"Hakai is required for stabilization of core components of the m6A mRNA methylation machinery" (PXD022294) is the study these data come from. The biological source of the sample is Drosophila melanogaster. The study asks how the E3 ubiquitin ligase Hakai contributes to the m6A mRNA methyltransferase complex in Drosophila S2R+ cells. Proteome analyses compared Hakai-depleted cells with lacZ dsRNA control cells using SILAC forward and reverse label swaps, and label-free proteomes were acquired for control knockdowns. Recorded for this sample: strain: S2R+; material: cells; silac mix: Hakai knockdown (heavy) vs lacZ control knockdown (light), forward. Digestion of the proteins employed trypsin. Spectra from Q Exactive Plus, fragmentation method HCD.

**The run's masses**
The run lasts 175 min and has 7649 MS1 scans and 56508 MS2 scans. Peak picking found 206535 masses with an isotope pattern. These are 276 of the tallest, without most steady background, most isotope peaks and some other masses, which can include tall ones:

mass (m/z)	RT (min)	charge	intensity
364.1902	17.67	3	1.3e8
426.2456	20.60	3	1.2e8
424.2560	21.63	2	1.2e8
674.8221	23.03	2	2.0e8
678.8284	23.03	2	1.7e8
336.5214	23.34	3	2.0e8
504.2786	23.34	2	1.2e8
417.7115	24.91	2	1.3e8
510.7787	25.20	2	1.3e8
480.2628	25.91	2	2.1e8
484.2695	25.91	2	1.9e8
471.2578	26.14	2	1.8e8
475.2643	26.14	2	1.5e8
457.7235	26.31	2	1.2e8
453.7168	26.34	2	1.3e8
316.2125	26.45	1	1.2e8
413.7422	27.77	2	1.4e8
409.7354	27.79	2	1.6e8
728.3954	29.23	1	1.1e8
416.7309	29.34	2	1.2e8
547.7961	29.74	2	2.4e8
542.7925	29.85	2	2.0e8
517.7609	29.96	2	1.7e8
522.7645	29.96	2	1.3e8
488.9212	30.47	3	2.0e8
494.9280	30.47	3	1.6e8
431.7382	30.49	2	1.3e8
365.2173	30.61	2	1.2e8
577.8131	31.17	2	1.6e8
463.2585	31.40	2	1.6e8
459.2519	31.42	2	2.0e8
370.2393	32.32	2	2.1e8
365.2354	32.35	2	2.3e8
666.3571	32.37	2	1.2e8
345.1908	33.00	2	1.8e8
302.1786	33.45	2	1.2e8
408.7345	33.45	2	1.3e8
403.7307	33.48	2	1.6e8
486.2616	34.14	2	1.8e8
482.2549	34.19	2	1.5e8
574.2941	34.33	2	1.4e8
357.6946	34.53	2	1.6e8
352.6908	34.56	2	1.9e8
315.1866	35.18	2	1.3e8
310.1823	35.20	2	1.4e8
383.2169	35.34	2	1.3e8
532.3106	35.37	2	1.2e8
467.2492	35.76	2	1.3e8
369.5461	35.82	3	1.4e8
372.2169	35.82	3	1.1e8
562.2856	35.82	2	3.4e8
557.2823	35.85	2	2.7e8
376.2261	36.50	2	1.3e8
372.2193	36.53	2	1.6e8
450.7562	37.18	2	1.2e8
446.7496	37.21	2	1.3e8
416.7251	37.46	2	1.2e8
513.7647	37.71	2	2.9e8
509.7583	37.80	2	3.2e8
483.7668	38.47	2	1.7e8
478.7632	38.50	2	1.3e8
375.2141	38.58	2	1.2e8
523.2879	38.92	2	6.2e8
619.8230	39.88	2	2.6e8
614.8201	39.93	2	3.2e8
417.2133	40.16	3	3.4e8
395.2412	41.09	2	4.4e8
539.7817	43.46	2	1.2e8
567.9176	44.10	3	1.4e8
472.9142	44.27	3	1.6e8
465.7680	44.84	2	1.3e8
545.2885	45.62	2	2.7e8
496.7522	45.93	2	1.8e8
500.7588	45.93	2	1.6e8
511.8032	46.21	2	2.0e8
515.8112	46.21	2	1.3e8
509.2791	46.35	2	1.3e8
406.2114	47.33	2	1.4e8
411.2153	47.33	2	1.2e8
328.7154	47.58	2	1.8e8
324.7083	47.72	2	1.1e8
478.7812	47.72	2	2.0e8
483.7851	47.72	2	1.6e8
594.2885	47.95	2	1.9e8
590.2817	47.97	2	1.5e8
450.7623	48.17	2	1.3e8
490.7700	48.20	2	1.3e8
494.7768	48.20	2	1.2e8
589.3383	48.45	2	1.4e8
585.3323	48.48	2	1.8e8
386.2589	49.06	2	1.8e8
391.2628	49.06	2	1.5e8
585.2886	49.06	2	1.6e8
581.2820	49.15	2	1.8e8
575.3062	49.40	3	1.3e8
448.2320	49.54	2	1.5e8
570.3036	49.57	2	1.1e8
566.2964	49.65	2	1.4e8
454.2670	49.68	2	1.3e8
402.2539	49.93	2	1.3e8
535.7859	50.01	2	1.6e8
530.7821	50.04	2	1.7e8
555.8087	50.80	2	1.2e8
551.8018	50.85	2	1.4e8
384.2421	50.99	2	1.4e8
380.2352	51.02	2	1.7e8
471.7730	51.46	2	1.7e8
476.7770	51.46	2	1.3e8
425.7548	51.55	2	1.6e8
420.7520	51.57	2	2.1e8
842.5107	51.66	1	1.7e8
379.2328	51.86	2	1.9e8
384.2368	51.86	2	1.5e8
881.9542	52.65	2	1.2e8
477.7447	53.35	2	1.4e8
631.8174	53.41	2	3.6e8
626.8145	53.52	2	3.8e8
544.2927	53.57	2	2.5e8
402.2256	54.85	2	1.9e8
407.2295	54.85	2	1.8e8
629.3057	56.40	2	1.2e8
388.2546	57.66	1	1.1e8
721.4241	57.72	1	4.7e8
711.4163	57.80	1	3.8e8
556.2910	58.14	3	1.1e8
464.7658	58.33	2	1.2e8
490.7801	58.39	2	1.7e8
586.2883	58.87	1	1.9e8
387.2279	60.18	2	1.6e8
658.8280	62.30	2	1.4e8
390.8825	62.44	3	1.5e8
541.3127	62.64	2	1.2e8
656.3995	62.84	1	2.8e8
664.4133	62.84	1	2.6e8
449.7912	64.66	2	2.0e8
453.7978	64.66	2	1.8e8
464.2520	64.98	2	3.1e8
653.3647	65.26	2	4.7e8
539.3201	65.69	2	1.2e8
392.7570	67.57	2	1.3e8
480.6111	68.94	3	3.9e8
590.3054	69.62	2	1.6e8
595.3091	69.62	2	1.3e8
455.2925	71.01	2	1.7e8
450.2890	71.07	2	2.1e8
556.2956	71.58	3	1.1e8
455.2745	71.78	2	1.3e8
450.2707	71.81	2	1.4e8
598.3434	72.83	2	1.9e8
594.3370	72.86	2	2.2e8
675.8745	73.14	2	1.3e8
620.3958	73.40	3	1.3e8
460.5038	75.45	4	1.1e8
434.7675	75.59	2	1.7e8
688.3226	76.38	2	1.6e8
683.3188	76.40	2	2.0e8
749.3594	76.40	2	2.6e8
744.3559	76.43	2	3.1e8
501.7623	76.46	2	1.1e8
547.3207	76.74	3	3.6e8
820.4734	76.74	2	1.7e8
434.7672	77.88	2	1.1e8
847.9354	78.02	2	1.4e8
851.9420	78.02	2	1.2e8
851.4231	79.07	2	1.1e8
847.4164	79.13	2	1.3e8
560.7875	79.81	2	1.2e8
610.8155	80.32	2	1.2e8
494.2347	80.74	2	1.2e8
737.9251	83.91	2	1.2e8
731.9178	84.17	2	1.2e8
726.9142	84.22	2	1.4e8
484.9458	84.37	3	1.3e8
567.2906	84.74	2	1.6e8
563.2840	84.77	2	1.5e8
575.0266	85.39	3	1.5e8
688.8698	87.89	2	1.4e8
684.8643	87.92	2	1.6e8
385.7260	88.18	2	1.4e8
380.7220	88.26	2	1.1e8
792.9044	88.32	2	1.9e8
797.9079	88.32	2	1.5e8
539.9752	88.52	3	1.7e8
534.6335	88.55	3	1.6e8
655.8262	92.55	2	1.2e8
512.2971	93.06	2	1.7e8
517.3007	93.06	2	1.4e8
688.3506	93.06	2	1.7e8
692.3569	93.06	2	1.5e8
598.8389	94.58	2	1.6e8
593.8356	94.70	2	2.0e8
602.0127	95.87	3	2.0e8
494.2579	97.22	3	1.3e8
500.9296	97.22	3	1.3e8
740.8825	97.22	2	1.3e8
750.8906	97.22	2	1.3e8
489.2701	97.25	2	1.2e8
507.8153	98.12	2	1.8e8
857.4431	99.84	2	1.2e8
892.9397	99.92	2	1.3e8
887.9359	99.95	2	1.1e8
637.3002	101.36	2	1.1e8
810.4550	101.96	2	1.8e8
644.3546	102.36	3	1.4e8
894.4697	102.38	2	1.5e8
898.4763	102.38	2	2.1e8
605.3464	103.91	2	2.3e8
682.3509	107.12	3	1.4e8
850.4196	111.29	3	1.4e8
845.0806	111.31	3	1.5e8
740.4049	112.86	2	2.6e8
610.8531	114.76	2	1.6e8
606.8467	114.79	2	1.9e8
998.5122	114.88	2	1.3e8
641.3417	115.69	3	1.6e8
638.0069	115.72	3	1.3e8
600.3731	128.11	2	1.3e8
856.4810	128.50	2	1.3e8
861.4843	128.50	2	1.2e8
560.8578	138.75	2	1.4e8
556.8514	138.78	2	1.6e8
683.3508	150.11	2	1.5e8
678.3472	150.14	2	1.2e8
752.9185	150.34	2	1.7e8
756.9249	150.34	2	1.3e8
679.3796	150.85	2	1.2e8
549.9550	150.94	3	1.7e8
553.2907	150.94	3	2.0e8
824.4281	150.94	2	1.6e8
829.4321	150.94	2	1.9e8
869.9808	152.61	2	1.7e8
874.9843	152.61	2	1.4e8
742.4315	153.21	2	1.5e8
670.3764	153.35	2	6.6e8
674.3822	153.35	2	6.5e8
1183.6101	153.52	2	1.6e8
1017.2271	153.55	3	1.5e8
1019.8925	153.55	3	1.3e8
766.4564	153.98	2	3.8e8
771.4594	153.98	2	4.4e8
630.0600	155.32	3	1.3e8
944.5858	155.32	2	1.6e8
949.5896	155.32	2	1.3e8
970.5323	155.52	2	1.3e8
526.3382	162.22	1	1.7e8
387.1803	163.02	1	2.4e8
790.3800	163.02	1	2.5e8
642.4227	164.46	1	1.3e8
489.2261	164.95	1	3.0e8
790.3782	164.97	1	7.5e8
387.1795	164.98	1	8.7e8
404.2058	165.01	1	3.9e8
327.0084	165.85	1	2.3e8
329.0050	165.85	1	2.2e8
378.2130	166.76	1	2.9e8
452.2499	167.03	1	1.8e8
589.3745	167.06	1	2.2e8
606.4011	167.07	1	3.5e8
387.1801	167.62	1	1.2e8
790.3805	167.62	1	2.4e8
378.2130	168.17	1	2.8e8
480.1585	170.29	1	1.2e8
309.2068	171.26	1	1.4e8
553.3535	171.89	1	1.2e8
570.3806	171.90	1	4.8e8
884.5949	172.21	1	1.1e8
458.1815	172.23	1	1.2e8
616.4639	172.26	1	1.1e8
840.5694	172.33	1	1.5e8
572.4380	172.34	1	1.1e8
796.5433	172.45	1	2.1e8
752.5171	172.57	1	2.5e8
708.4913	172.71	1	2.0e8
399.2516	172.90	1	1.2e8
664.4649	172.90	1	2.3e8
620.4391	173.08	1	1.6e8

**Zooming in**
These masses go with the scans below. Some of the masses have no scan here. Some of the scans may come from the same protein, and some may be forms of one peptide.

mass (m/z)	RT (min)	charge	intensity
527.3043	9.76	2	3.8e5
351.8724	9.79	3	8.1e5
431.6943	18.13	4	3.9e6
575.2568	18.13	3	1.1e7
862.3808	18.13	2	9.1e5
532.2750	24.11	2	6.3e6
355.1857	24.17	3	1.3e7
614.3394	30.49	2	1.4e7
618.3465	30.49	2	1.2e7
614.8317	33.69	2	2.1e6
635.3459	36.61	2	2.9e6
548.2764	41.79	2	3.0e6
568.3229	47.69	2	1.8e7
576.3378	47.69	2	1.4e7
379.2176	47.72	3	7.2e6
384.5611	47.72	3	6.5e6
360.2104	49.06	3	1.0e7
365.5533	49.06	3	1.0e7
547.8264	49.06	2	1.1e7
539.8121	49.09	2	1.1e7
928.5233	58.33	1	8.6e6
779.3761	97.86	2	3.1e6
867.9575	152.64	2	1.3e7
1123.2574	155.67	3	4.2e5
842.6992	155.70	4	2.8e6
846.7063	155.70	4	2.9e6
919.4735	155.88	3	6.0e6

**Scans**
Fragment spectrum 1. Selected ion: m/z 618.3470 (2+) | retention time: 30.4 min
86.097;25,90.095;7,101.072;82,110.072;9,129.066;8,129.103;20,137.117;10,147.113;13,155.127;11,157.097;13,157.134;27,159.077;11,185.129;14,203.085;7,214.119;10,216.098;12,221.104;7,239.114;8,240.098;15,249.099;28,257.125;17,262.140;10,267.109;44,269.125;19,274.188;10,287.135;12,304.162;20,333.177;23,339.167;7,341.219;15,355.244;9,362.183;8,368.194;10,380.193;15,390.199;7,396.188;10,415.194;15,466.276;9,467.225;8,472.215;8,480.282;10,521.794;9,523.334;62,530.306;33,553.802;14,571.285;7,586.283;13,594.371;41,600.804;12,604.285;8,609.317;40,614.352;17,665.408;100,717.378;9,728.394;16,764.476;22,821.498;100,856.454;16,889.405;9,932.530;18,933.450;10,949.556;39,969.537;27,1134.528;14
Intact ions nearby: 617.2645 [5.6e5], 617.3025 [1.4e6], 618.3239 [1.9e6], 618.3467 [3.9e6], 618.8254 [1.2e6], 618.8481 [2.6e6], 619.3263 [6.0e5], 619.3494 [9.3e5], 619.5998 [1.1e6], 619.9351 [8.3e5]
Fragment assignments:
ion	m/z
y1 +K(+8)	155.13
y3 +TV	355.24
y5 +PA	523.33
y6 +A	594.37
y7 +A	665.41
y8 +V	764.48
y9 +G	821.50
y10 +Q	949.56
b2 +AS	159.08
b3 +Q	287.14
b4 +Q	415.19
b5 +G	472.22
b6 +V	571.29
y1-H2O	137.12
y10-NH3	932.53
y10-H2O++	466.28
y11-H2O++	530.31
b3-H2O	269.13
int(GV-CO)	129.10
int(GV)	157.10
int(SQ)	216.10
int(QQ)	257.13
immonium Q	101.07
Peptide: ASQQGVAAPATVK(+8)
Probability: 0.99
From: Syncrip, isoform K (Syp, A0A0B4KHH8)

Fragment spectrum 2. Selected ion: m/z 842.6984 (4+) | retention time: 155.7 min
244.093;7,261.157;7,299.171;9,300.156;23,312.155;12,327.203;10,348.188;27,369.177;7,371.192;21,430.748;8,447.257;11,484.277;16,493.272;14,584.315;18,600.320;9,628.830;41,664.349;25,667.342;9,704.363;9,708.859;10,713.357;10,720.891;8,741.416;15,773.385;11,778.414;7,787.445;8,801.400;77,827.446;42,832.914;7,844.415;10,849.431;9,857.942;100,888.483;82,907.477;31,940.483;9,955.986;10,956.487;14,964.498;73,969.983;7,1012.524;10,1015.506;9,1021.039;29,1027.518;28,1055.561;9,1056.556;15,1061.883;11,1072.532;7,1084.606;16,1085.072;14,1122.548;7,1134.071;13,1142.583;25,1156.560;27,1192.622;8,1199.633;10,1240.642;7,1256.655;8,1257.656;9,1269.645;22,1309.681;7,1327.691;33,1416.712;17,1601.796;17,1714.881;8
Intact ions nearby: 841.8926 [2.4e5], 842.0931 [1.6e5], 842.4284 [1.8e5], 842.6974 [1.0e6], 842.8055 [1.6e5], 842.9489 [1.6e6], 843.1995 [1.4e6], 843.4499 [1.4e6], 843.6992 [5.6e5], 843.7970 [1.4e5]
Fragment assignments:
ion	m/z
y2 +NK	261.16
y3 +S	348.19
y4 +V	447.26
y5 +H	584.32
y6 +E	713.36
y8 +NL	940.48
y9 +S	1027.52
y10 +E	1156.56
y11 +L	1269.65
y12 +F	1416.71
y12++	708.86
y14 +GQ	1601.80
y14++	801.40
y15 +L	1714.88
y15++	857.94
y16++ +V	907.48
y17++ +N	964.50
y18++ +L	1021.04
y19++ +A	1056.56
y20++ +G	1085.07
y21++ +D	1142.58
y23++ +PV	1240.64
y29+++	1061.88
b3 +ALD	300.16
b4 +A	371.19
b5 +L	484.28
b7 +KE	741.42
b8 +F	888.48
b9++ +P	493.27
b10 +V	1084.61
b11 +D	1199.63
b11++	600.32
b12 +G	1256.66
b12++	628.83
b13 +A	1327.69
b13++	664.35
b14++ +L	720.89
b16++ +NV	827.45
y15-NH3++	849.43
y17-NH3++	955.99
y18-NH3++	1012.52
y21-NH3++	1134.07
b13-H2O	1309.68
int(DGA)	244.09
int(ALN)	299.17
int(PVD)	312.16
int(LNV)	327.20
int(PVDG)	369.18
y17-NH3++ iso1	956.49
b12 iso1	1257.66
Peptide: ALDALKEFPVDGALNVLGQFLESNLEHVSNK
Probability: 0.99
From: Syncrip, isoform K (Syp, A0A0B4KHH8)

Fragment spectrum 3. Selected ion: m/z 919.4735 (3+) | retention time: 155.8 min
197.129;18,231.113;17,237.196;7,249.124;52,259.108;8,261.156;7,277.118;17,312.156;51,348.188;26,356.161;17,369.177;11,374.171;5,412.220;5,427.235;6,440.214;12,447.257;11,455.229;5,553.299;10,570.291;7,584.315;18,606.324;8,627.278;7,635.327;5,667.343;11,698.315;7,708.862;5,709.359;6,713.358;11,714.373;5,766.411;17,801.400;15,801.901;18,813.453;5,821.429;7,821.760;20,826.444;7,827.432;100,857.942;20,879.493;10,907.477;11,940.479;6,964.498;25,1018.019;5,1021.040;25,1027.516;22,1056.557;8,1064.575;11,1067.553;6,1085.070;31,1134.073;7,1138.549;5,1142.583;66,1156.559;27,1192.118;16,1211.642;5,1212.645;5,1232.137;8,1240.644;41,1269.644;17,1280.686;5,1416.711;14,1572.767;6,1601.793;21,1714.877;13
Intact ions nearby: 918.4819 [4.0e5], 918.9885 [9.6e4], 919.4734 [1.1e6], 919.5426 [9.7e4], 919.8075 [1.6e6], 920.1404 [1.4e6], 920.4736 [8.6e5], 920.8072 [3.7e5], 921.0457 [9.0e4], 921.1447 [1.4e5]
Relative to scan 2, this peptide measures about 611.37 Da lighter. The peaks in common include scan 2's y15++, y16++, y17++, y18++, y19++, y20++, y21++ and y23++. Moved by the same mass: scan 2's b8 to 277.12 (b2 here).
Fragment assignments:
ion	m/z
y2 +NK	261.16
y3 +S	348.19
y4 +V	447.26
y5 +H	584.32
y6 +E	713.36
y7 +L	826.44
y8 +N	940.48
y9 +S	1027.52
y10 +E	1156.56
y11 +L	1269.64
y11++	635.33
y12 +F	1416.71
y12++	708.86
y14 +GQ	1601.79
y14++	801.40
y15 +L	1714.88
y15++	857.94
y16++ +V	907.48
y17++ +N	964.50
y18++ +L	1021.04
y19++ +A	1056.56
y20++ +G	1085.07
y21++ +D	1142.58
y22++ +V	1192.12
y23++ +P	1240.64
y23+++	827.43
b2 +EF	277.12
b3 +P	374.17
y10-H2O	1138.55
y21-NH3++	1134.07
y23-NH3++	1232.14
b2-H2O	259.11
b3-H2O	356.16
b4-H2O	455.23
b6-H2O	627.28
b7-H2O	698.32
a2	249.12
int(PV)	197.13
int(PVD)	312.16
int(PVDG)	369.18
int(PVDGA)	440.21
int(PVDGAL)	553.30
y12++ iso1	709.36
y14++ iso1	801.90
Peptide: EFPVDGALNVLGQFLESNLEHVSNK
Probability: 0.99
From: Syncrip, isoform K (Syp, A0A0B4KHH8)

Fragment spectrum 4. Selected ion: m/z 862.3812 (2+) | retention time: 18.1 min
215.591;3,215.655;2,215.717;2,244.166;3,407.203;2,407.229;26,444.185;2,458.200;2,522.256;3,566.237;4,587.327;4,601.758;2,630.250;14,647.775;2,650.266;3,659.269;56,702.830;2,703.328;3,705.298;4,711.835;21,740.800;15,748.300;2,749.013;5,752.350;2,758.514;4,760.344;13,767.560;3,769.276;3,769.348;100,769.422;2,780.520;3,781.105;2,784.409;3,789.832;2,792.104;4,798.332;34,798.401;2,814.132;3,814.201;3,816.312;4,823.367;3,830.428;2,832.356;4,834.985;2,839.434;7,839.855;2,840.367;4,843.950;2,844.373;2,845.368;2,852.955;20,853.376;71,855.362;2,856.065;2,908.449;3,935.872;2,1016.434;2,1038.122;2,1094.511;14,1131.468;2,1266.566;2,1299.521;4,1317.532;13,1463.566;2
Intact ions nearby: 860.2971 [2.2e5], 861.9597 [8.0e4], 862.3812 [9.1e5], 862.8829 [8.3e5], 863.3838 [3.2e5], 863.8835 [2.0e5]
Fragment assignments:
ion	m/z
y2 +PK	244.17
y3 +Y	407.23
y4 +D	522.26
y6 +TE	752.35
y7 +R	908.45
y9 +GE	1094.51
y11 +GD	1266.57
y12++ +R	711.84
y13++ +D	769.35
b4	458.20
b6 +GD	630.25
b8 +GE	816.31
b11++ +RTE	601.76
b12 +D	1317.53
b12++	659.27
b13++ +Y	740.80
y12-H2O++	702.83
y12-NH3++	703.33
y13-H2O++	760.34
b12-H2O	1299.52
b12-H2O++	650.27
b13-NH3	1463.57
precursor-H2O++	853.38
int(DDRG)	444.19
Peptide: ADDRGDGERTEDYPK
Probability: 0.99
From: Syncrip, isoform K (Syp, A0A0B4KHH8)

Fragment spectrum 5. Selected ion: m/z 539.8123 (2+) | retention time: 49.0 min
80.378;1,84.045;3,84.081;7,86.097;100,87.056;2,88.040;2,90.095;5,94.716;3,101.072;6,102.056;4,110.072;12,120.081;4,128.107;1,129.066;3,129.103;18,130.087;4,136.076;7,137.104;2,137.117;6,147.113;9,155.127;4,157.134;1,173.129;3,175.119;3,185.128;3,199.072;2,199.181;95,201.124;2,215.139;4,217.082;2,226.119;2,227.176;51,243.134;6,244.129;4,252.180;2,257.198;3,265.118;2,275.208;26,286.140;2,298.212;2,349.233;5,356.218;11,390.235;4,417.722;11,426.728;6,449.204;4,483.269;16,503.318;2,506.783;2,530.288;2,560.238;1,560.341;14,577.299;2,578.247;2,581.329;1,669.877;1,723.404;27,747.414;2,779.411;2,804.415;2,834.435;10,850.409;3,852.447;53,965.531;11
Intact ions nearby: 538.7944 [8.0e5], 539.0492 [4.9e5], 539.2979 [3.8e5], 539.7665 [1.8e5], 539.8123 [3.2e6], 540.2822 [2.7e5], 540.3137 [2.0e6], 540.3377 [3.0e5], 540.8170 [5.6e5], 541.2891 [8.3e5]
Fragment assignments:
ion	m/z
y1 +K	147.11
y2 +K	275.21
y3 +D	390.24
y4 +L	503.32
y5 +G	560.34
y6 +Y	723.40
y7 +E	852.45
y7++	426.73
y8 +L	965.53
y8++	483.27
b2 +LL	227.18
b3 +E	356.22
b7	804.42
y1-H2O	129.10
y1-NH3	130.09
y2-H2O	257.20
y7-H2O	834.44
y7-H2O++	417.72
a2	199.18
int(LE-CO)	215.14
int(LE)	243.13
int(DK)	244.13
int(GLD)	286.14
int(YGLD)	449.20
immonium E-H2O	84.05
immonium K-NH3	84.08
immonium L/I	86.10
immonium D	88.04
immonium E	102.06
immonium Y	136.08
Peptide: LLEYGLDKK
Probability: 0.99
From: Syncrip, isoform K (Syp, A0A0B4KHH8)

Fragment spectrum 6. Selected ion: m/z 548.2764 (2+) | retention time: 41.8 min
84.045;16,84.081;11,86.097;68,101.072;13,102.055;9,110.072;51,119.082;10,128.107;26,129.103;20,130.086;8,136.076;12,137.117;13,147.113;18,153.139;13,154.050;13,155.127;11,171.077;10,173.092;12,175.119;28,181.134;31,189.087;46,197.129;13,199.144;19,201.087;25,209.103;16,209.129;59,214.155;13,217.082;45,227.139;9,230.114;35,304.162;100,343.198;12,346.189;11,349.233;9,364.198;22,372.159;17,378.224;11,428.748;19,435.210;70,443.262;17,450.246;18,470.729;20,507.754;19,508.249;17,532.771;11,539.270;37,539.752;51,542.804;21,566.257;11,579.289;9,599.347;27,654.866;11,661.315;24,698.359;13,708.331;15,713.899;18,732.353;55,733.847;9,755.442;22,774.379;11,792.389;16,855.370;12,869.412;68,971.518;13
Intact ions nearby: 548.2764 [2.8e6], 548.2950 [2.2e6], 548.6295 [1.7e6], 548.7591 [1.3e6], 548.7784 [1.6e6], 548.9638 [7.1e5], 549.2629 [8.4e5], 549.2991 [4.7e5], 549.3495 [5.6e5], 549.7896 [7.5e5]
Fragment assignments:
ion	m/z
y1 +R	175.12
y2 +E	304.16
y5 +ELD	661.32
y6 +A	732.35
y7 +H	869.41
y7++	435.21
y8++ +A	470.73
b2 +(ac)-LA	227.14
b3 +H	364.20
b7	792.39
b2-H2O	209.13
b3-H2O	346.19
b7-H2O	774.38
a1	128.11
a2	199.14
precursor-H2O++	539.27
int(AE-CO)	173.09
int(AE)	201.09
int(AH)	209.10
immonium E-H2O	84.05
immonium L/I	86.10
immonium E	102.06
immonium H	110.07
Peptide: (ac)-LAHAELDER
Probability: 0.55
From: Syncrip, isoform K (Syp, A0A0B4KHH8), if the peptide is right

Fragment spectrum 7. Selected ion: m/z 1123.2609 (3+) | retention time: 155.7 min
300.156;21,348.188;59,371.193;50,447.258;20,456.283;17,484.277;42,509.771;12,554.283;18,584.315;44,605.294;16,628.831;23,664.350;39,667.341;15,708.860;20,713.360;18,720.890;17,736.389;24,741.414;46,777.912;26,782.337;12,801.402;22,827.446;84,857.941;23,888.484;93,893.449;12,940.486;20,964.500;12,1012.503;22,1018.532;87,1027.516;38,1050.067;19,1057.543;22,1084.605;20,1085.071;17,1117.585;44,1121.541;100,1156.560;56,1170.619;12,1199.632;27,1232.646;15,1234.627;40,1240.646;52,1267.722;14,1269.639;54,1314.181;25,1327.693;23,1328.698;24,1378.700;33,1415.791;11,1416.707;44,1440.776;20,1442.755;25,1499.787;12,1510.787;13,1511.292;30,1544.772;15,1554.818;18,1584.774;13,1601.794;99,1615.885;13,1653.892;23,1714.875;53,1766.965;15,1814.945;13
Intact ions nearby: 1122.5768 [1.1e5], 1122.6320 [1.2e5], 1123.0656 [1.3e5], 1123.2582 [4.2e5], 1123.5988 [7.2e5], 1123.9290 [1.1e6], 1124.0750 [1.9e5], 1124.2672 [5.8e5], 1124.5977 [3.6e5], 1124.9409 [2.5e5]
The same neutral mass as scan 2, at another charge and at about the same time. The peaks in common include scan 2's y12++, y14, y14++, y15, y15++, y17++, y20++ and y23++.
Fragment assignments:
ion	m/z
y3 +SNK	348.19
y4 +V	447.26
y5 +H	584.32
y6 +E	713.36
y8 +NL	940.49
y9 +S	1027.52
y10 +E	1156.56
y11 +L	1269.64
y12 +F	1416.71
y12++	708.86
y13 +Q	1544.77
y14 +G	1601.79
y14++	801.40
y15 +L	1714.88
y15++	857.94
y17++ +NV	964.50
y20++ +GAL	1085.07
y23++ +PVD	1240.65
y24++ +F	1314.18
y25++ +E	1378.70
y26++ +K	1442.76
b3 +ALD	300.16
b4 +A	371.19
b5 +L	484.28
b7 +KE	741.41
b8 +F	888.48
b10 +PV	1084.61
b11 +D	1199.63
b12++ +G	628.83
b13 +A	1327.69
b13++	664.35
b14 +L	1440.78
b14++	720.89
b15 +N	1554.82
b15++	777.91
b16 +V	1653.89
b16++	827.45
b17 +L	1766.97
b20++ +GQF	1050.07
b28++	1510.79
y14-NH3	1584.77
a5	456.28
precursor-NH3+++	1117.59
b13 iso1	1328.70
b28++ iso1	1511.29
Peptide: ALDALKEFPVDGALNVLGQFLESNLEHVSNK
Probability: 0.99
From: Syncrip, isoform K (Syp, A0A0B4KHH8)

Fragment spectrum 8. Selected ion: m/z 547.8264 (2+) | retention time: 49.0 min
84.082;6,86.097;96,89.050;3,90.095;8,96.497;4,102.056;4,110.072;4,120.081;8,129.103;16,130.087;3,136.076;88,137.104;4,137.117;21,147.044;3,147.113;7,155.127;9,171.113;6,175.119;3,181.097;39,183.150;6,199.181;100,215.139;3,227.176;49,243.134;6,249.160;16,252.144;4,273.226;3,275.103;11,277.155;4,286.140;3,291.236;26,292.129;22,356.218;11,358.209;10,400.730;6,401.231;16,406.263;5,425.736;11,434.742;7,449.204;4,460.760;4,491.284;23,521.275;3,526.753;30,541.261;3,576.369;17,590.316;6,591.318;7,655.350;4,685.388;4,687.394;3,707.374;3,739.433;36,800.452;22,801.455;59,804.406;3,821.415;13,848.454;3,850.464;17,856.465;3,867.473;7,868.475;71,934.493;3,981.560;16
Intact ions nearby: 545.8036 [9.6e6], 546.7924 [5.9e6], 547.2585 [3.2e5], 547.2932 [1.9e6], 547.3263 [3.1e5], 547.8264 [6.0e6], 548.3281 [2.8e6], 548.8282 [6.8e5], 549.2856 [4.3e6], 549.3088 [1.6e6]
Relative to scan 5, this peptide measures about 16.03 Da heavier. Shared peaks include that scan's b2 and b3. Shifted by that mass: scan 5's y2 to 291.24, y3 to 406.26, y5 to 576.37, y6 to 739.43, y7 to 868.48.
Fragment assignments:
ion	m/z
y1 +K(+8)	155.13
y2 +K(+8)	291.24
y3 +D	406.26
y5 +GL	576.37
y6 +Y	739.43
y7 +E	868.48
y7++	434.74
y8 +L	981.56
y8++	491.28
b2 +LL	227.18
b3 +E	356.22
y1-H2O	137.12
y2-H2O	273.23
y7-H2O	850.46
y7-H2O++	425.74
a2	199.18
int(GL)	171.11
int(LE-CO)	215.14
int(LE)	243.13
int(DK(+8))	252.14
int(GLD)	286.14
int(YGLD)	449.20
immonium L/I	86.10
immonium E	102.06
immonium Y	136.08
Peptide: LLEYGLDK(+8)K(+8)
Probability: 0.99
From: Syncrip, isoform K (Syp, A0A0B4KHH8)

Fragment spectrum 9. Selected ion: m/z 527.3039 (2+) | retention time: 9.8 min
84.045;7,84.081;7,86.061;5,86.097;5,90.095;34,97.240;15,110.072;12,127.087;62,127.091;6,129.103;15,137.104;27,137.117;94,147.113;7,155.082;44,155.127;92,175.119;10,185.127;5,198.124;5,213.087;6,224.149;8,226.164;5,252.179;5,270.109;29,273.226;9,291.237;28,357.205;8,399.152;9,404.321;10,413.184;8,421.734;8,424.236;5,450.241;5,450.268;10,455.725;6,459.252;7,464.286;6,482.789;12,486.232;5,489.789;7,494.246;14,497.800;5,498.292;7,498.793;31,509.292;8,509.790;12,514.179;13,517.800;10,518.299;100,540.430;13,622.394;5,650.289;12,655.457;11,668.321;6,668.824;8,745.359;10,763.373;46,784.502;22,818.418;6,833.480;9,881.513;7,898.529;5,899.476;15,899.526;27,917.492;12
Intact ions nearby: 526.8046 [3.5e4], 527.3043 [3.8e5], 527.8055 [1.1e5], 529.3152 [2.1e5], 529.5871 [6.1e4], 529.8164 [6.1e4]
Fragment assignments:
ion	m/z
y1 +K(+8)	155.13
y2 +K(+8)	291.24
y3 +I	404.32
y4 +K(+8)	540.43
y5 +D	655.46
y6 +E	784.50
y7 +D	899.53
y7++	450.27
y8++ +P	498.79
b2 +GP	155.08
b3 +D	270.11
b4 +E	399.15
b5 +D	514.18
b6 +K(+8)	650.29
b7 +I	763.37
b8 +K(+8)	899.48
b8++	450.24
y1-H2O	137.12
y2-H2O	273.23
y7-H2O	881.51
y8-H2O++	489.79
b7-H2O	745.36
a2	127.09
precursor-H2O++	518.30
int(PD)	213.09
immonium E-H2O	84.05
immonium L/I	86.10
Peptide: GPDEDK(+8)IK(+8)K(+8)
Probability: 0.99
From: Syncrip, isoform K (Syp, A0A0B4KHH8)

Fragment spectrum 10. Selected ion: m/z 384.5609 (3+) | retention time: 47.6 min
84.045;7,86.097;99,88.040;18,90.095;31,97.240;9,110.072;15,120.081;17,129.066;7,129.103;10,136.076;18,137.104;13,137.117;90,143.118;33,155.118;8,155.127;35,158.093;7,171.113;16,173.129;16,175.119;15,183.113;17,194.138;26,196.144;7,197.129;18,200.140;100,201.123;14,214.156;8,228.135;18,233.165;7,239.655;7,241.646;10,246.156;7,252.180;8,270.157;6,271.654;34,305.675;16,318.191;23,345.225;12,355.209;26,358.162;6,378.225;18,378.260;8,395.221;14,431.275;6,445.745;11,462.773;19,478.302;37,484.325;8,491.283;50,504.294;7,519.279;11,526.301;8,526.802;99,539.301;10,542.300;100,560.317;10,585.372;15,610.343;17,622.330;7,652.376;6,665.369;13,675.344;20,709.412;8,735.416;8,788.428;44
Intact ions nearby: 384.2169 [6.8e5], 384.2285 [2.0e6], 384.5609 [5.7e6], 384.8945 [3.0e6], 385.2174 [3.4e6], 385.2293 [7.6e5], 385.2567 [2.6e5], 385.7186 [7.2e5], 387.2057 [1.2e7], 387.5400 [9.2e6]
Fragment assignments:
ion	m/z
y1 +K(+8)	155.13
y2 +Y	318.19
y3 +I	431.28
y4 +E	560.32
y5 +D	675.34
y6 +L	788.43
y7++ +K(+8)	462.77
y8++ +G	491.28
y9++ +A	526.80
b2 +VA	171.11
b3 +G	228.14
y1-H2O	137.12
y4-H2O++	271.65
a2	143.12
a3	200.14
int(AG)	129.07
int(GK(+8))	194.14
int(LDE)	358.16
int(AGK(+8)L)	378.26
immonium E-H2O	84.05
immonium L/I	86.10
immonium D	88.04
immonium Y	136.08
Peptide: VAGK(+8)LDEIYK(+8)
Probability: 0.99
From: Syncrip, isoform K (Syp, A0A0B4KHH8)

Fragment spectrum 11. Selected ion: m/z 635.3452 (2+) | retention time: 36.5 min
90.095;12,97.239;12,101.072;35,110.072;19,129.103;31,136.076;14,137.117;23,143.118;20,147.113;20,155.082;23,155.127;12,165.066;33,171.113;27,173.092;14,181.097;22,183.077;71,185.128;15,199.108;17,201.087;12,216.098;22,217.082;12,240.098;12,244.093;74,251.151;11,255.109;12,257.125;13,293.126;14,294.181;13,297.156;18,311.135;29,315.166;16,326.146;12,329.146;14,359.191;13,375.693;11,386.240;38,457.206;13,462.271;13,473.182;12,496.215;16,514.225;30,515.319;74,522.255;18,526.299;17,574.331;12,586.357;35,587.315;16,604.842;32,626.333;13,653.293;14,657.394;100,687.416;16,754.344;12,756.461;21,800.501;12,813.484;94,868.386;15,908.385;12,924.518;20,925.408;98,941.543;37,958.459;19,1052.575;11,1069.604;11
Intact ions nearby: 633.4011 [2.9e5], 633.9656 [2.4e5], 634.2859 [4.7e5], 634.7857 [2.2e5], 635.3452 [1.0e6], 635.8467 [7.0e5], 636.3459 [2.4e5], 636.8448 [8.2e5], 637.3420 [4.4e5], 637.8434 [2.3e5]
Fragment assignments:
ion	m/z
y1 +K	147.11
y5	515.32
y6 +A	586.36
y7 +A	657.39
y8 +V	756.46
y9 +G	813.48
y10 +Q	941.54
y11 +Q	1069.60
b2 +(ac)-AS	201.09
b3 +Q	329.15
b4 +Q	457.21
b5 +G	514.23
y1-H2O	129.10
y10-NH3	924.52
y10-H2O++	462.27
y11-NH3	1052.58
y11-H2O++	526.30
b2-H2O	183.08
b3-H2O	311.14
b5-H2O	496.22
a2	173.09
precursor-H2O++	626.33
int(VA-CO)	143.12
int(VA)	171.11
int(SQ)	216.10
int(QQ)	257.13
immonium Q	101.07
Peptide: (ac)-ASQQGVAAPATVK
Probability: 0.85
From: Syncrip, isoform K (Syp, A0A0B4KHH8)

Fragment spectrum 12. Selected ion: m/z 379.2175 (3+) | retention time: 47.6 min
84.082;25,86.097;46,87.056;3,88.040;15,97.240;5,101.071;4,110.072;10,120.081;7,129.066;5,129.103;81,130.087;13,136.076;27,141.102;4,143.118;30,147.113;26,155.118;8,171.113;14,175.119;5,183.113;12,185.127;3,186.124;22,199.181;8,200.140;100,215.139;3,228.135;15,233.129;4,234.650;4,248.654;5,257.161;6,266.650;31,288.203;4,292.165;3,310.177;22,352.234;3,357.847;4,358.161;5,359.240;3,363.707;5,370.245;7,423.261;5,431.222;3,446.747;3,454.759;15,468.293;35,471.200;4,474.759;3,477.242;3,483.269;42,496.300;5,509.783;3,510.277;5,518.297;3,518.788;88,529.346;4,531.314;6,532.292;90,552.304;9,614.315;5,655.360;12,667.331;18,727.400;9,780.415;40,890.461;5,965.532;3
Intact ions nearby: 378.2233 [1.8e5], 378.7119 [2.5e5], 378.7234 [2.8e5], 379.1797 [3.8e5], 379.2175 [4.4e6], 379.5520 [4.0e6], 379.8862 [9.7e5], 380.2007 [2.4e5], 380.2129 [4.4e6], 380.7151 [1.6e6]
Relative to scan 10, this peptide measures about 16.03 Da lighter. Recurring here: scan 10's b2 and b3. Shifted by that mass, divided by the ion's charge: that scan's y7++ to 454.76, y8++ to 483.27, y9++ to 518.79.
Fragment assignments:
ion	m/z
y1 +K	147.11
y2 +Y	310.18
y3 +I	423.26
y4 +E	552.30
y5 +D	667.33
y6 +L	780.42
y7++ +K	454.76
y8 +G	965.53
y8++	483.27
y9++ +A	518.79
b2 +VA	171.11
b3 +G	228.14
y1-H2O	129.10
y1-NH3	130.09
y2-H2O	292.17
y8-NH3++	474.76
y9-H2O++	509.78
y9-NH3++	510.28
a2	143.12
a3	200.14
int(AG-CO)	101.07
int(AG)	129.07
int(GK)	186.12
int(AGK)	257.16
int(LDE)	358.16
int(AGKL)	370.25
immonium K-NH3	84.08
immonium L/I	86.10
immonium D	88.04
immonium Y	136.08
Peptide: VAGKLDEIYK
Probability: 0.99
From: Syncrip, isoform K (Syp, A0A0B4KHH8)

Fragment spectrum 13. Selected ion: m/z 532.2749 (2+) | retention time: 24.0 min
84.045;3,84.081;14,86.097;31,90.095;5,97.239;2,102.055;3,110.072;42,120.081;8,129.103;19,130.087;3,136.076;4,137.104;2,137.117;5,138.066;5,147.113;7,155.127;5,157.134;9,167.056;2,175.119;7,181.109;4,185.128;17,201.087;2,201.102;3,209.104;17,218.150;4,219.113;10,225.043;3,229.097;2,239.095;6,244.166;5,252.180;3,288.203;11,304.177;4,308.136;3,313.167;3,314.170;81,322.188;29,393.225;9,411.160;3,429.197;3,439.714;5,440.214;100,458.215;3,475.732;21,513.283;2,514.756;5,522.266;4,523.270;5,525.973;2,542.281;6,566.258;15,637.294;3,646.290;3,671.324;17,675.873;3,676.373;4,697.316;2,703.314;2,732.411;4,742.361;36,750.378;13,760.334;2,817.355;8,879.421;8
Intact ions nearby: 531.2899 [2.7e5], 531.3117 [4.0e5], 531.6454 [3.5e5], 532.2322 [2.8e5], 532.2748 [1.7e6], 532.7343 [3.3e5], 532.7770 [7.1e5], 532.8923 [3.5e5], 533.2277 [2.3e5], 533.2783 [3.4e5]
Fragment assignments:
ion	m/z
y2 +ER(+10)	314.17
y3 +D	429.20
y4 +L	542.28
y5 +E	671.32
y6 +A	742.36
y8++ +AH	475.73
b2 +LA	185.13
b3 +H	322.19
b4 +A	393.23
b5 +E	522.27
b7 +LD	750.38
b8 +E	879.42
b8++	440.21
b3-H2O	304.18
a2	157.13
precursor-H2O++	523.27
int(AH-CO)	181.11
int(AE)	201.09
int(AH)	209.10
immonium E-H2O	84.05
immonium L/I	86.10
immonium E	102.06
immonium H	110.07
Peptide: LAHAELDER(+10)
Probability: 0.99
From: Syncrip, isoform K (Syp, A0A0B4KHH8)

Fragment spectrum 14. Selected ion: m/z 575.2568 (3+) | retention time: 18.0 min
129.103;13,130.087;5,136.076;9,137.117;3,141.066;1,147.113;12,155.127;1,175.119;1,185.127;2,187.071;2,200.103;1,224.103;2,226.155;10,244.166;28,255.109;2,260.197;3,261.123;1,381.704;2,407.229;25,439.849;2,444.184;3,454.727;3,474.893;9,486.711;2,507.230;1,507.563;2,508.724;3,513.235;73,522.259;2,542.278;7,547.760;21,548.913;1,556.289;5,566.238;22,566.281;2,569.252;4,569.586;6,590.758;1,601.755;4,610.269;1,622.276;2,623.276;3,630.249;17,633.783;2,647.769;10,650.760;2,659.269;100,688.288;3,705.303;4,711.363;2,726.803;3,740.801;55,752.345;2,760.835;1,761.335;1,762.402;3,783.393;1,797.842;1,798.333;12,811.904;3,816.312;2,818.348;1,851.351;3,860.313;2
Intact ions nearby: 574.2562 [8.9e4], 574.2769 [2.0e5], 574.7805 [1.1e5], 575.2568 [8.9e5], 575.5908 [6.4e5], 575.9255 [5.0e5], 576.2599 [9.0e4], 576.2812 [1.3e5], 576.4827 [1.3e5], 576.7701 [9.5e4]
The same neutral mass as scan 4, in a different charge state and at about the same time. Recurring here: scan 4's b8, b11++, b12++, b13++, y2, y3, y4 and y6.
Fragment assignments:
ion	m/z
y1 +K	147.11
y2 +P	244.17
y3 +Y	407.23
y4 +D	522.26
y6 +TE	752.35
y7++ +R	454.73
y9++ +GE	547.76
y11++ +GD	633.78
y12+++ +R	474.89
y13+++ +D	513.24
b2 +AD	187.07
b6	630.25
b8 +GE	816.31
b9++ +R	486.71
b11++ +TE	601.76
b12++ +D	659.27
b13++ +Y	740.80
y1-H2O	129.10
y1-NH3	130.09
y2-H2O	226.16
y13-NH3++	760.84
y14-NH3++	818.35
b12-NH3++	650.76
precursor-H2O+++	569.25
precursor-NH3+++	569.59
int(YP)	261.12
int(DDRG)	444.18
immonium Y	136.08
y13-NH3++ iso1	761.34
Peptide: ADDRGDGERTEDYPK
Probability: 0.99
From: Syncrip, isoform K (Syp, A0A0B4KHH8)

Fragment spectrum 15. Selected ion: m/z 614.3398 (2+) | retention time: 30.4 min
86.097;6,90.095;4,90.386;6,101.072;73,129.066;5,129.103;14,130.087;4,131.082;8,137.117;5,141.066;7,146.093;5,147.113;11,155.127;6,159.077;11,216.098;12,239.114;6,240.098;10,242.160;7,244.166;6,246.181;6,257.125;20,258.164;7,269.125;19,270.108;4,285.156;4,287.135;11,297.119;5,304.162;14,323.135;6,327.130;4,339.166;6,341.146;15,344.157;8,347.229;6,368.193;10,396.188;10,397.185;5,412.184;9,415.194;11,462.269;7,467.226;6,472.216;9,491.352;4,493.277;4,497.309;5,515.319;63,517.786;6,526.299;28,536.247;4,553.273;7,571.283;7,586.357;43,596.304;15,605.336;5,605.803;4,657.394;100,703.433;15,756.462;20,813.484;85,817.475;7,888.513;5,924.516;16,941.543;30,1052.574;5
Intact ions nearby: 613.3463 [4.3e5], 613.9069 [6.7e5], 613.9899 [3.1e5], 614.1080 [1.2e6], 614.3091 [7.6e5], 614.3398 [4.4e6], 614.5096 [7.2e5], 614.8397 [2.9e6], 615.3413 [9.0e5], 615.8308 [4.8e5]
Relative to scan 1, the neutral mass is about 8.01 Da lighter. Shared peaks include that scan's b2, b3, b4, b5 and b6. Moved by the same mass: that scan's y1 to 147.11, y3 to 347.23, y5 to 515.32, y6 to 586.36, y7 to 657.39.
Fragment assignments:
ion	m/z
y1 +K	147.11
y2 +V	246.18
y3 +T	347.23
y5 +PA	515.32
y6 +A	586.36
y7 +A	657.39
y8 +V	756.46
y9 +G	813.48
y10 +Q	941.54
b2 +AS	159.08
b3 +Q	287.14
b4 +Q	415.19
b5 +G	472.22
b6 +V	571.28
y1-H2O	129.10
y1-NH3	130.09
y5-H2O	497.31
y10-NH3	924.52
y10-H2O++	462.27
y11-NH3	1052.57
y11-H2O++	526.30
b2-H2O	141.07
b3-H2O	269.13
b3-NH3	270.11
b4-H2O	397.19
b6-H2O	553.27
a2	131.08
precursor-H2O++	605.34
int(SQ)	216.10
int(QQ)	257.13
int(QGV)	285.16
int(SQQ)	344.16
immonium Q	101.07
Peptide: ASQQGVAAPATVK
Probability: 0.99
From: Syncrip, isoform K (Syp, A0A0B4KHH8)

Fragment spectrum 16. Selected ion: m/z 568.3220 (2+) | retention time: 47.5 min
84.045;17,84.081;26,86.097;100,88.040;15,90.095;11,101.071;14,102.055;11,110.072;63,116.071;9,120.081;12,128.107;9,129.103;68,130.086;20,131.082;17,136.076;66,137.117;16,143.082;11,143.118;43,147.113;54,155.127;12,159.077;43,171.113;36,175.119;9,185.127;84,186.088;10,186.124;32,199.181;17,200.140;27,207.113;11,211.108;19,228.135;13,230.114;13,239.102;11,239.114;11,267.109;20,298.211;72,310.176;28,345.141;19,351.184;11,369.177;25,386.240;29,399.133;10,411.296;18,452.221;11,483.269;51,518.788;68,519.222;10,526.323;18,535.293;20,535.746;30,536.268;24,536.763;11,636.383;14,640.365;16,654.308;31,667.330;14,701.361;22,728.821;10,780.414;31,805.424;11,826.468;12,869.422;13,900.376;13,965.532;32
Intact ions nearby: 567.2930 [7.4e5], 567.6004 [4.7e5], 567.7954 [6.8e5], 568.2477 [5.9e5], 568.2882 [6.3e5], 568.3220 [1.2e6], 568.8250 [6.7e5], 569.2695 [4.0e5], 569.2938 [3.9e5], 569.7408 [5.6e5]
The same neutral mass as scan 12, in a different charge state and at about the same time. Shared peaks include that scan's b3, y1, y2, y5, y6, y8, y8++ and y9++.
Fragment assignments:
ion	m/z
y1 +K	147.11
y2 +Y	310.18
y5 +DEI	667.33
y6 +L	780.41
y8 +GK	965.53
y8++	483.27
y9++ +A	518.79
b2 +VA	171.11
b3 +G	228.14
b8	826.47
y1-H2O	129.10
y1-NH3	130.09
a2	143.12
a3	200.14
immonium E-H2O	84.05
immonium K-NH3	84.08
immonium L/I	86.10
immonium D	88.04
immonium E	102.06
immonium Y	136.08
Peptide: VAGKLDEIYK
Probability: 0.99
From: Syncrip, isoform K (Syp, A0A0B4KHH8)

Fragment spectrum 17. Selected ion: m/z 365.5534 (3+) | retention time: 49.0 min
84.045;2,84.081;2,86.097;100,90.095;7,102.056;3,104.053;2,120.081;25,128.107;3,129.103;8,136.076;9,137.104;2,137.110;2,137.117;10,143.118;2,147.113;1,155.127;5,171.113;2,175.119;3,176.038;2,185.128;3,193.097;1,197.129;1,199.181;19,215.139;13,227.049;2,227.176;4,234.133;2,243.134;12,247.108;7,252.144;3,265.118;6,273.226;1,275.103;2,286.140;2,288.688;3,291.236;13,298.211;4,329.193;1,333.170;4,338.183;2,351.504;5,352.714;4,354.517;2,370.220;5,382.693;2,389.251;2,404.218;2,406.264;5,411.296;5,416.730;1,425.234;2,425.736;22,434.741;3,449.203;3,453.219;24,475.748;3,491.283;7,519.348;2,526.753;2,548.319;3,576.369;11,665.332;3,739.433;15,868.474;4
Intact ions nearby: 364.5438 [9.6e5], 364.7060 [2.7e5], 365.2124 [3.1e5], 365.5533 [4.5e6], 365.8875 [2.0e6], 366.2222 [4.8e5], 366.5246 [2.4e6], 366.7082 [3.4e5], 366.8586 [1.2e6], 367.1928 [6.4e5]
The same neutral mass as scan 8, in a different charge state and at about the same time. Recurring here: scan 8's y1, y2, y3, y5, y6, y7, y7++ and y8++.
Fragment assignments:
ion	m/z
y1 +K(+8)	155.13
y2 +K(+8)	291.24
y3 +D	406.26
y4 +L	519.35
y5 +G	576.37
y5++	288.69
y6 +Y	739.43
y6++	370.22
y7 +E	868.47
y7++	434.74
y8++ +L	491.28
b2 +LL	227.18
y1-H2O	137.12
y2-H2O	273.23
y7-H2O++	425.74
a2	199.18
int(GL-CO)	143.12
int(GL)	171.11
int(LE-CO)	215.14
int(LE)	243.13
int(DK(+8))	252.14
int(GLD)	286.14
int(YGLD)	449.20
immonium E-H2O	84.05
immonium L/I	86.10
immonium E	102.06
immonium Y	136.08
Peptide: LLEYGLDK(+8)K(+8)
Probability: 0.99
From: Syncrip, isoform K (Syp, A0A0B4KHH8)

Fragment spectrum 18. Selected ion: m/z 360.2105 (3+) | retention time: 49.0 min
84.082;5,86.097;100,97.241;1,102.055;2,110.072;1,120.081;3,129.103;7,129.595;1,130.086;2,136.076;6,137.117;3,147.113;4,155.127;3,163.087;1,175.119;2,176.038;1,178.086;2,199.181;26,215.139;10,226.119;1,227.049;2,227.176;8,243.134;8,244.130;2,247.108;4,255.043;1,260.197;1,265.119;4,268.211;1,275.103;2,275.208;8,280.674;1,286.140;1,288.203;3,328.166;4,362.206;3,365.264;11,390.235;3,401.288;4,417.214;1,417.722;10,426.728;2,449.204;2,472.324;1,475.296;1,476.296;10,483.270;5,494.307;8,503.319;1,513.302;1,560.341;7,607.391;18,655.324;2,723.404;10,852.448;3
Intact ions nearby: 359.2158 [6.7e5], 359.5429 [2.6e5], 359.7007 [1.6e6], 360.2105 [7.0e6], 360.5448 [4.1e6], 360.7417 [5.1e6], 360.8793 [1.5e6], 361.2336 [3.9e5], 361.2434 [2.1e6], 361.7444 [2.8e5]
The same neutral mass as scan 5, at another charge and at about the same time. The peaks in common include that scan's y2, y3, y4, y5, y6, y7, y7++ and y8++.
Fragment assignments:
ion	m/z
y1 +K	147.11
y2 +K	275.21
y3 +D	390.24
y4 +L	503.32
y5 +G	560.34
y5++	280.67
y6 +Y	723.40
y6++	362.21
y7 +E	852.45
y7++	426.73
y8++ +L	483.27
b2 +LL	227.18
y1-H2O	129.10
y1-NH3	130.09
y2-NH3++	129.60
y7-H2O++	417.72
a2	199.18
int(LE-CO)	215.14
int(LE)	243.13
int(DK)	244.13
int(GLD)	286.14
int(YGLD)	449.20
immonium K-NH3	84.08
immonium L/I	86.10
immonium E	102.06
immonium Y	136.08
Peptide: LLEYGLDKK
Probability: 0.99
From: Syncrip, isoform K (Syp, A0A0B4KHH8)

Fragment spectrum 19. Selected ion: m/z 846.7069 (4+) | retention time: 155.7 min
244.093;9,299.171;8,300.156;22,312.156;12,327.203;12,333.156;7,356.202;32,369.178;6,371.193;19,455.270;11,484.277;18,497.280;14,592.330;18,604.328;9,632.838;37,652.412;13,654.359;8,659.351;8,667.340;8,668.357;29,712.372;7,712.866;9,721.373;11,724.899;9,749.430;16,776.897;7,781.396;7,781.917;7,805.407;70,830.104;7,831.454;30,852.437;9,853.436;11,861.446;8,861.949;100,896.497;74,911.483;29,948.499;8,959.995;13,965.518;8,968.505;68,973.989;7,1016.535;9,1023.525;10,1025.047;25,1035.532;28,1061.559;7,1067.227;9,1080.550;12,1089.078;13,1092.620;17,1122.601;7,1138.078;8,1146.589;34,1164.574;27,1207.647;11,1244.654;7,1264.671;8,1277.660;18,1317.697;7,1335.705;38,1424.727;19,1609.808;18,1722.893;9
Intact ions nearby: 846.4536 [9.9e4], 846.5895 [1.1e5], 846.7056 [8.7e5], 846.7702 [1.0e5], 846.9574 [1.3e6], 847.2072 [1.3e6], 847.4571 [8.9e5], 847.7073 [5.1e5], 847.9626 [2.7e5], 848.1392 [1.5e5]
Against scan 2, the neutral mass is about 16.03 Da heavier. The peaks in common include that scan's b3, b4 and b5. Moved by the same mass, divided by the ion's charge: that scan's y29+++ to 1067.23.
Fragment assignments:
ion	m/z
y3 +SNK(+8)	356.20
y4 +V	455.27
y5 +H	592.33
y6 +E	721.37
y8 +NL	948.50
y9 +S	1035.53
y10 +E	1164.57
y11 +L	1277.66
y12 +F	1424.73
y12++	712.87
y13++ +Q	776.90
y14 +G	1609.81
y14++	805.41
y15 +L	1722.89
y15++	861.95
y16++ +V	911.48
y17++ +N	968.51
y18++ +L	1025.05
y20++ +GA	1089.08
y21++ +D	1146.59
y23++ +PV	1244.65
y23+++	830.10
y29+++	1067.23
b3 +ALD	300.16
b4 +A	371.19
b5 +L	484.28
b7 +K(+8)E	749.43
b8 +F	896.50
b9++ +P	497.28
b10 +V	1092.62
b11 +D	1207.65
b11++	604.33
b12 +G	1264.67
b12++	632.84
b13 +A	1335.71
b13++	668.36
b14++ +L	724.90
b15++ +N	781.92
b16++ +V	831.45
y15-NH3++	853.44
y17-NH3++	960.00
y18-NH3++	1016.54
y21-NH3++	1138.08
b13-H2O	1317.70
b13-H2O++	659.35
int(DGA)	244.09
int(ALN)	299.17
int(PVD)	312.16
int(LNV)	327.20
int(GQF)	333.16
int(PVDG)	369.18
Peptide: ALDALK(+8)EFPVDGALNVLGQFLESNLEHVSNK(+8)
Probability: 0.99
From: Syncrip, isoform K (Syp, A0A0B4KHH8)

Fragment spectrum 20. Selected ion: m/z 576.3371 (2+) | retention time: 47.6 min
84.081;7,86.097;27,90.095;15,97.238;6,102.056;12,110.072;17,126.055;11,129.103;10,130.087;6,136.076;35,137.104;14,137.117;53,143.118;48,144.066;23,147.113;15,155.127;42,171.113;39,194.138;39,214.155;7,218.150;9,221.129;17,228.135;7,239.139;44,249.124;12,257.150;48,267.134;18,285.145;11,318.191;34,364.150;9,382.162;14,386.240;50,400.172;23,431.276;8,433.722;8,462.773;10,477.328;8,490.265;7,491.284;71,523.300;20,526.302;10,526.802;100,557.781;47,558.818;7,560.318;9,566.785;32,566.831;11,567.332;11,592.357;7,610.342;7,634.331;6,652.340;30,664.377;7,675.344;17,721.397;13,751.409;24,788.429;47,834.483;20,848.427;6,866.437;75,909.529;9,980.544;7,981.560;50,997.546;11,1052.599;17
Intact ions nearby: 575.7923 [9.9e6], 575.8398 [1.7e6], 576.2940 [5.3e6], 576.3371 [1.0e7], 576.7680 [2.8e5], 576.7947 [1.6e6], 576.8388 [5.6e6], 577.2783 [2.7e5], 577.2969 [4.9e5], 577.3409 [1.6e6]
The same neutral mass as scan 10, in a different charge state and at about the same time. The peaks in common include that scan's y2, y3, y4, y5, y6, y7++, y8++ and y9++.
Fragment assignments:
ion	m/z
y1 +K(+8)	155.13
y2 +Y	318.19
y3 +I	431.28
y4 +E	560.32
y5 +D	675.34
y6 +L	788.43
y7++ +K(+8)	462.77
y8 +G	981.56
y8++	491.28
y9 +A	1052.60
y9++	526.80
b2 +VA	171.11
b3 +G	228.14
b5 +K(+8)L	477.33
b6 +D	592.36
b7 +E	721.40
b8 +I	834.48
b9 +Y	997.55
y1-H2O	137.12
a2	143.12
precursor-H2O++	567.33
int(GK(+8))	194.14
immonium L/I	86.10
immonium E	102.06
immonium Y	136.08
Peptide: VAGK(+8)LDEIYK(+8)
Probability: 0.99
From: Syncrip, isoform K (Syp, A0A0B4KHH8)

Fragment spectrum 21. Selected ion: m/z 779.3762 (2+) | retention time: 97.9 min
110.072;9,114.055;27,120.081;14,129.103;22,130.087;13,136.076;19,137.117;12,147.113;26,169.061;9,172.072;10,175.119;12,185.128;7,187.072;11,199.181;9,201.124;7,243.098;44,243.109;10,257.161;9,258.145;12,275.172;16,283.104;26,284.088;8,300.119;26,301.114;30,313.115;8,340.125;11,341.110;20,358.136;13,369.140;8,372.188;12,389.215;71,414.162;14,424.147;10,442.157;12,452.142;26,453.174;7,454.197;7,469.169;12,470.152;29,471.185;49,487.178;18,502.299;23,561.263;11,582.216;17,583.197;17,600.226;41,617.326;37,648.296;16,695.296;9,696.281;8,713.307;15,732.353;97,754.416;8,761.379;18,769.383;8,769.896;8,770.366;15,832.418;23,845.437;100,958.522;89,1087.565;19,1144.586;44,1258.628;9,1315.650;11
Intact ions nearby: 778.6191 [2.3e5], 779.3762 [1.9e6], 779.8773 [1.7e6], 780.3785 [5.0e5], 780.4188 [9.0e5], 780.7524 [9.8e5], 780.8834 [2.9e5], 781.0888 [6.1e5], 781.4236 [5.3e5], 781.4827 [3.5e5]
Fragment assignments:
ion	m/z
y1 +K	147.11
y2 +Q	275.17
y3 +N	389.22
y4 +I	502.30
y5 +D	617.33
y6 +D	732.35
y7 +L	845.44
y8 +L	958.52
y9 +E	1087.57
y10 +G	1144.59
y11 +N	1258.63
y12 +G	1315.65
b1 +(ac)-A	114.06
b2 +E	243.10
b3 +G	300.12
b4 +N	414.16
b5 +G	471.19
b6 +E	600.23
b7 +L	713.31
y1-H2O	129.10
y1-NH3	130.09
y2-H2O	257.16
y2-NH3	258.15
y3-NH3	372.19
b5-H2O	453.17
b6-H2O	582.22
b6-NH3	583.20
b7-H2O	695.30
b7-NH3	696.28
precursor-H2O++	770.37
int(EG-H2O)	169.06
int(GN)	172.07
int(EG)	187.07
int(NQ)	243.11
int(EGN-H2O)	283.10
int(EGN)	301.11
int(EGNG)	358.14
Peptide: (ac)-AEGNGELLDDINQK
Probability: 0.99
From: Syncrip, isoform K (Syp, A0A0B4KHH8)

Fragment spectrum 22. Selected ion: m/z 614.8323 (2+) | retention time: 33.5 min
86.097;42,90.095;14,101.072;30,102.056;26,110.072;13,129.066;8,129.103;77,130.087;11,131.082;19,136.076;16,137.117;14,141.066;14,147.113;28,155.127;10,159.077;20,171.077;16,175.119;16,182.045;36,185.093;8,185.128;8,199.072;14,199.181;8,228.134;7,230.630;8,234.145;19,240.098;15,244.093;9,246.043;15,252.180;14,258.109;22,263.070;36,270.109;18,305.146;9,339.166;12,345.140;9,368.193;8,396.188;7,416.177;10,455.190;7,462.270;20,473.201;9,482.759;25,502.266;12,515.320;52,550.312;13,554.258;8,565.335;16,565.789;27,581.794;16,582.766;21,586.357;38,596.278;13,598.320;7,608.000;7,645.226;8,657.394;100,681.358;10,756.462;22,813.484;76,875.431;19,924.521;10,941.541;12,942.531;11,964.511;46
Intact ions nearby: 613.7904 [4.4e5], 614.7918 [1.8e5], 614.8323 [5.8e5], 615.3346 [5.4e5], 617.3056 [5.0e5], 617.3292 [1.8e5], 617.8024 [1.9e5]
Against scan 15, this peptide measures about 0.99 Da heavier. Recurring here: scan 15's b2, y1, y5, y6, y7, y8, y9 and y10. Moved by the same mass: scan 15's b4 to 416.18, b5 to 473.20.
Fragment assignments:
ion	m/z
y1 +K	147.11
y5	515.32
y6 +A	586.36
y7 +A	657.39
y8 +V	756.46
y9 +G	813.48
y10 +Q	941.54
b2 +AS	159.08
b4 +Q(deam)Q	416.18
b5 +G	473.20
y1-H2O	129.10
y1-NH3	130.09
y10-NH3	924.52
y10-H2O++	462.27
b2-H2O	141.07
b3-H2O	270.11
b5-H2O	455.19
b6-H2O	554.26
a2	131.08
int(GVA)	228.13
int(SQ(deam)Q)	345.14
immonium Q	101.07
Peptide: ASQ(deam)QGVAAPATVK
Probability: 0.95
From: Syncrip, isoform K (Syp, A0A0B4KHH8)

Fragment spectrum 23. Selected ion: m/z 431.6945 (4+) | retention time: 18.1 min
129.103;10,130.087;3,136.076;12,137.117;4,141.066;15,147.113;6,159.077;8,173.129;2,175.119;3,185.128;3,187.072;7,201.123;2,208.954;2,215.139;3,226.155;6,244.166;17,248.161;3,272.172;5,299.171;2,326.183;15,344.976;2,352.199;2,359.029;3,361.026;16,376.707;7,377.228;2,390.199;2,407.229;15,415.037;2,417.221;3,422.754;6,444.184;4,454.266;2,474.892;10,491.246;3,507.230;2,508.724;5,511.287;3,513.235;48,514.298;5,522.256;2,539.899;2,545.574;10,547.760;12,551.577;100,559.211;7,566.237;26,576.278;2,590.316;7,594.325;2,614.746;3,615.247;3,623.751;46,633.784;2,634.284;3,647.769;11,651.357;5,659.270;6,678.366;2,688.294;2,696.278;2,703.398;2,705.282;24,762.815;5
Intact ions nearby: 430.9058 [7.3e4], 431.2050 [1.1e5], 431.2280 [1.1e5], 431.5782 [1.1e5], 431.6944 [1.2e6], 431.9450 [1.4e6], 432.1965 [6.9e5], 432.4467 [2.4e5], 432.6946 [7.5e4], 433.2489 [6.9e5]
Same neutral mass as scan 14, at another charge and at about the same time. Shared peaks include scan 14's y1, y2, y3, y4, y9++, y11++, y12+++ and y13+++.
Fragment assignments:
ion	m/z
y1 +K	147.11
y2 +P	244.17
y3 +Y	407.23
y4 +D	522.26
y9++	547.76
y11++ +GD	633.78
y12+++ +R	474.89
y13+++ +D	513.24
y14+++ +D	551.58
b2 +AD	187.07
b12++	659.27
y1-H2O	129.10
y1-NH3	130.09
y2-H2O	226.16
y3-NH3	390.20
a2	159.08
int(DDRG)	444.18
immonium Y	136.08
y11++ iso1	634.28
Peptide: ADDRGDGERTEDYPK
Probability: 0.99
From: Syncrip, isoform K (Syp, A0A0B4KHH8)

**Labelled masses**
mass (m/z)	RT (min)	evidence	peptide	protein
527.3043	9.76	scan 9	GPDEDK(+8)IK(+8)K(+8)	Syp
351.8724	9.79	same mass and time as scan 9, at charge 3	GPDEDK(+8)IK(+8)K(+8)	Syp
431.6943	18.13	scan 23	ADDRGDGERTEDYPK	Syp
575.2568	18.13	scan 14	ADDRGDGERTEDYPK	Syp
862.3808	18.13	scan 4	ADDRGDGERTEDYPK	Syp
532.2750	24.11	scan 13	LAHAELDER(+10)	Syp
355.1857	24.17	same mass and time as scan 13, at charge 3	LAHAELDER(+10)	Syp
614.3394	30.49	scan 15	ASQQGVAAPATVK	Syp
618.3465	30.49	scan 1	ASQQGVAAPATVK(+8)	Syp
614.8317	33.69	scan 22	ASQ(deam)QGVAAPATVK	Syp
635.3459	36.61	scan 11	(ac)-ASQQGVAAPATVK	Syp
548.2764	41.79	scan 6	(ac)-LAHAELDER (uncertain)	Syp, if the peptide is right
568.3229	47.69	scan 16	VAGKLDEIYK	Syp
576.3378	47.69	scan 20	VAGK(+8)LDEIYK(+8)	Syp
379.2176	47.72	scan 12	VAGKLDEIYK	Syp
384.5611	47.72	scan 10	VAGK(+8)LDEIYK(+8)	Syp
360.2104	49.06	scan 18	LLEYGLDKK	Syp
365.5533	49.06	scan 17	LLEYGLDK(+8)K(+8)	Syp
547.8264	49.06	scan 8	LLEYGLDK(+8)K(+8)	Syp
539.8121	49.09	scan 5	LLEYGLDKK	Syp
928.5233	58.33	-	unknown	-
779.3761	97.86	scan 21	(ac)-AEGNGELLDDINQK	Syp
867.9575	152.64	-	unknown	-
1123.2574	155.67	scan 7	ALDALKEFPVDGALNVLGQFLESNLEHVSNK	Syp
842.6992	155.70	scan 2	ALDALKEFPVDGALNVLGQFLESNLEHVSNK	Syp
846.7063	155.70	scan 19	ALDALK(+8)EFPVDGALNVLGQFLESNLEHVSNK(+8)	Syp
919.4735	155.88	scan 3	EFPVDGALNVLGQFLESNLEHVSNK	Syp

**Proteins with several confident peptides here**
- Scans 1, 2, 3, 4, 5, 7, 8, 9, 10, 11, 12, 13, 14, 15, 16, 17, 18, 19, 20, 21, 22 and 23: 9 peptides of Syncrip, isoform K (Syp, A0A0B4KHH8). These scans cover residues 36-83, 87-126 and 143-164 of its 753 residues. Scan 6 may belong here too.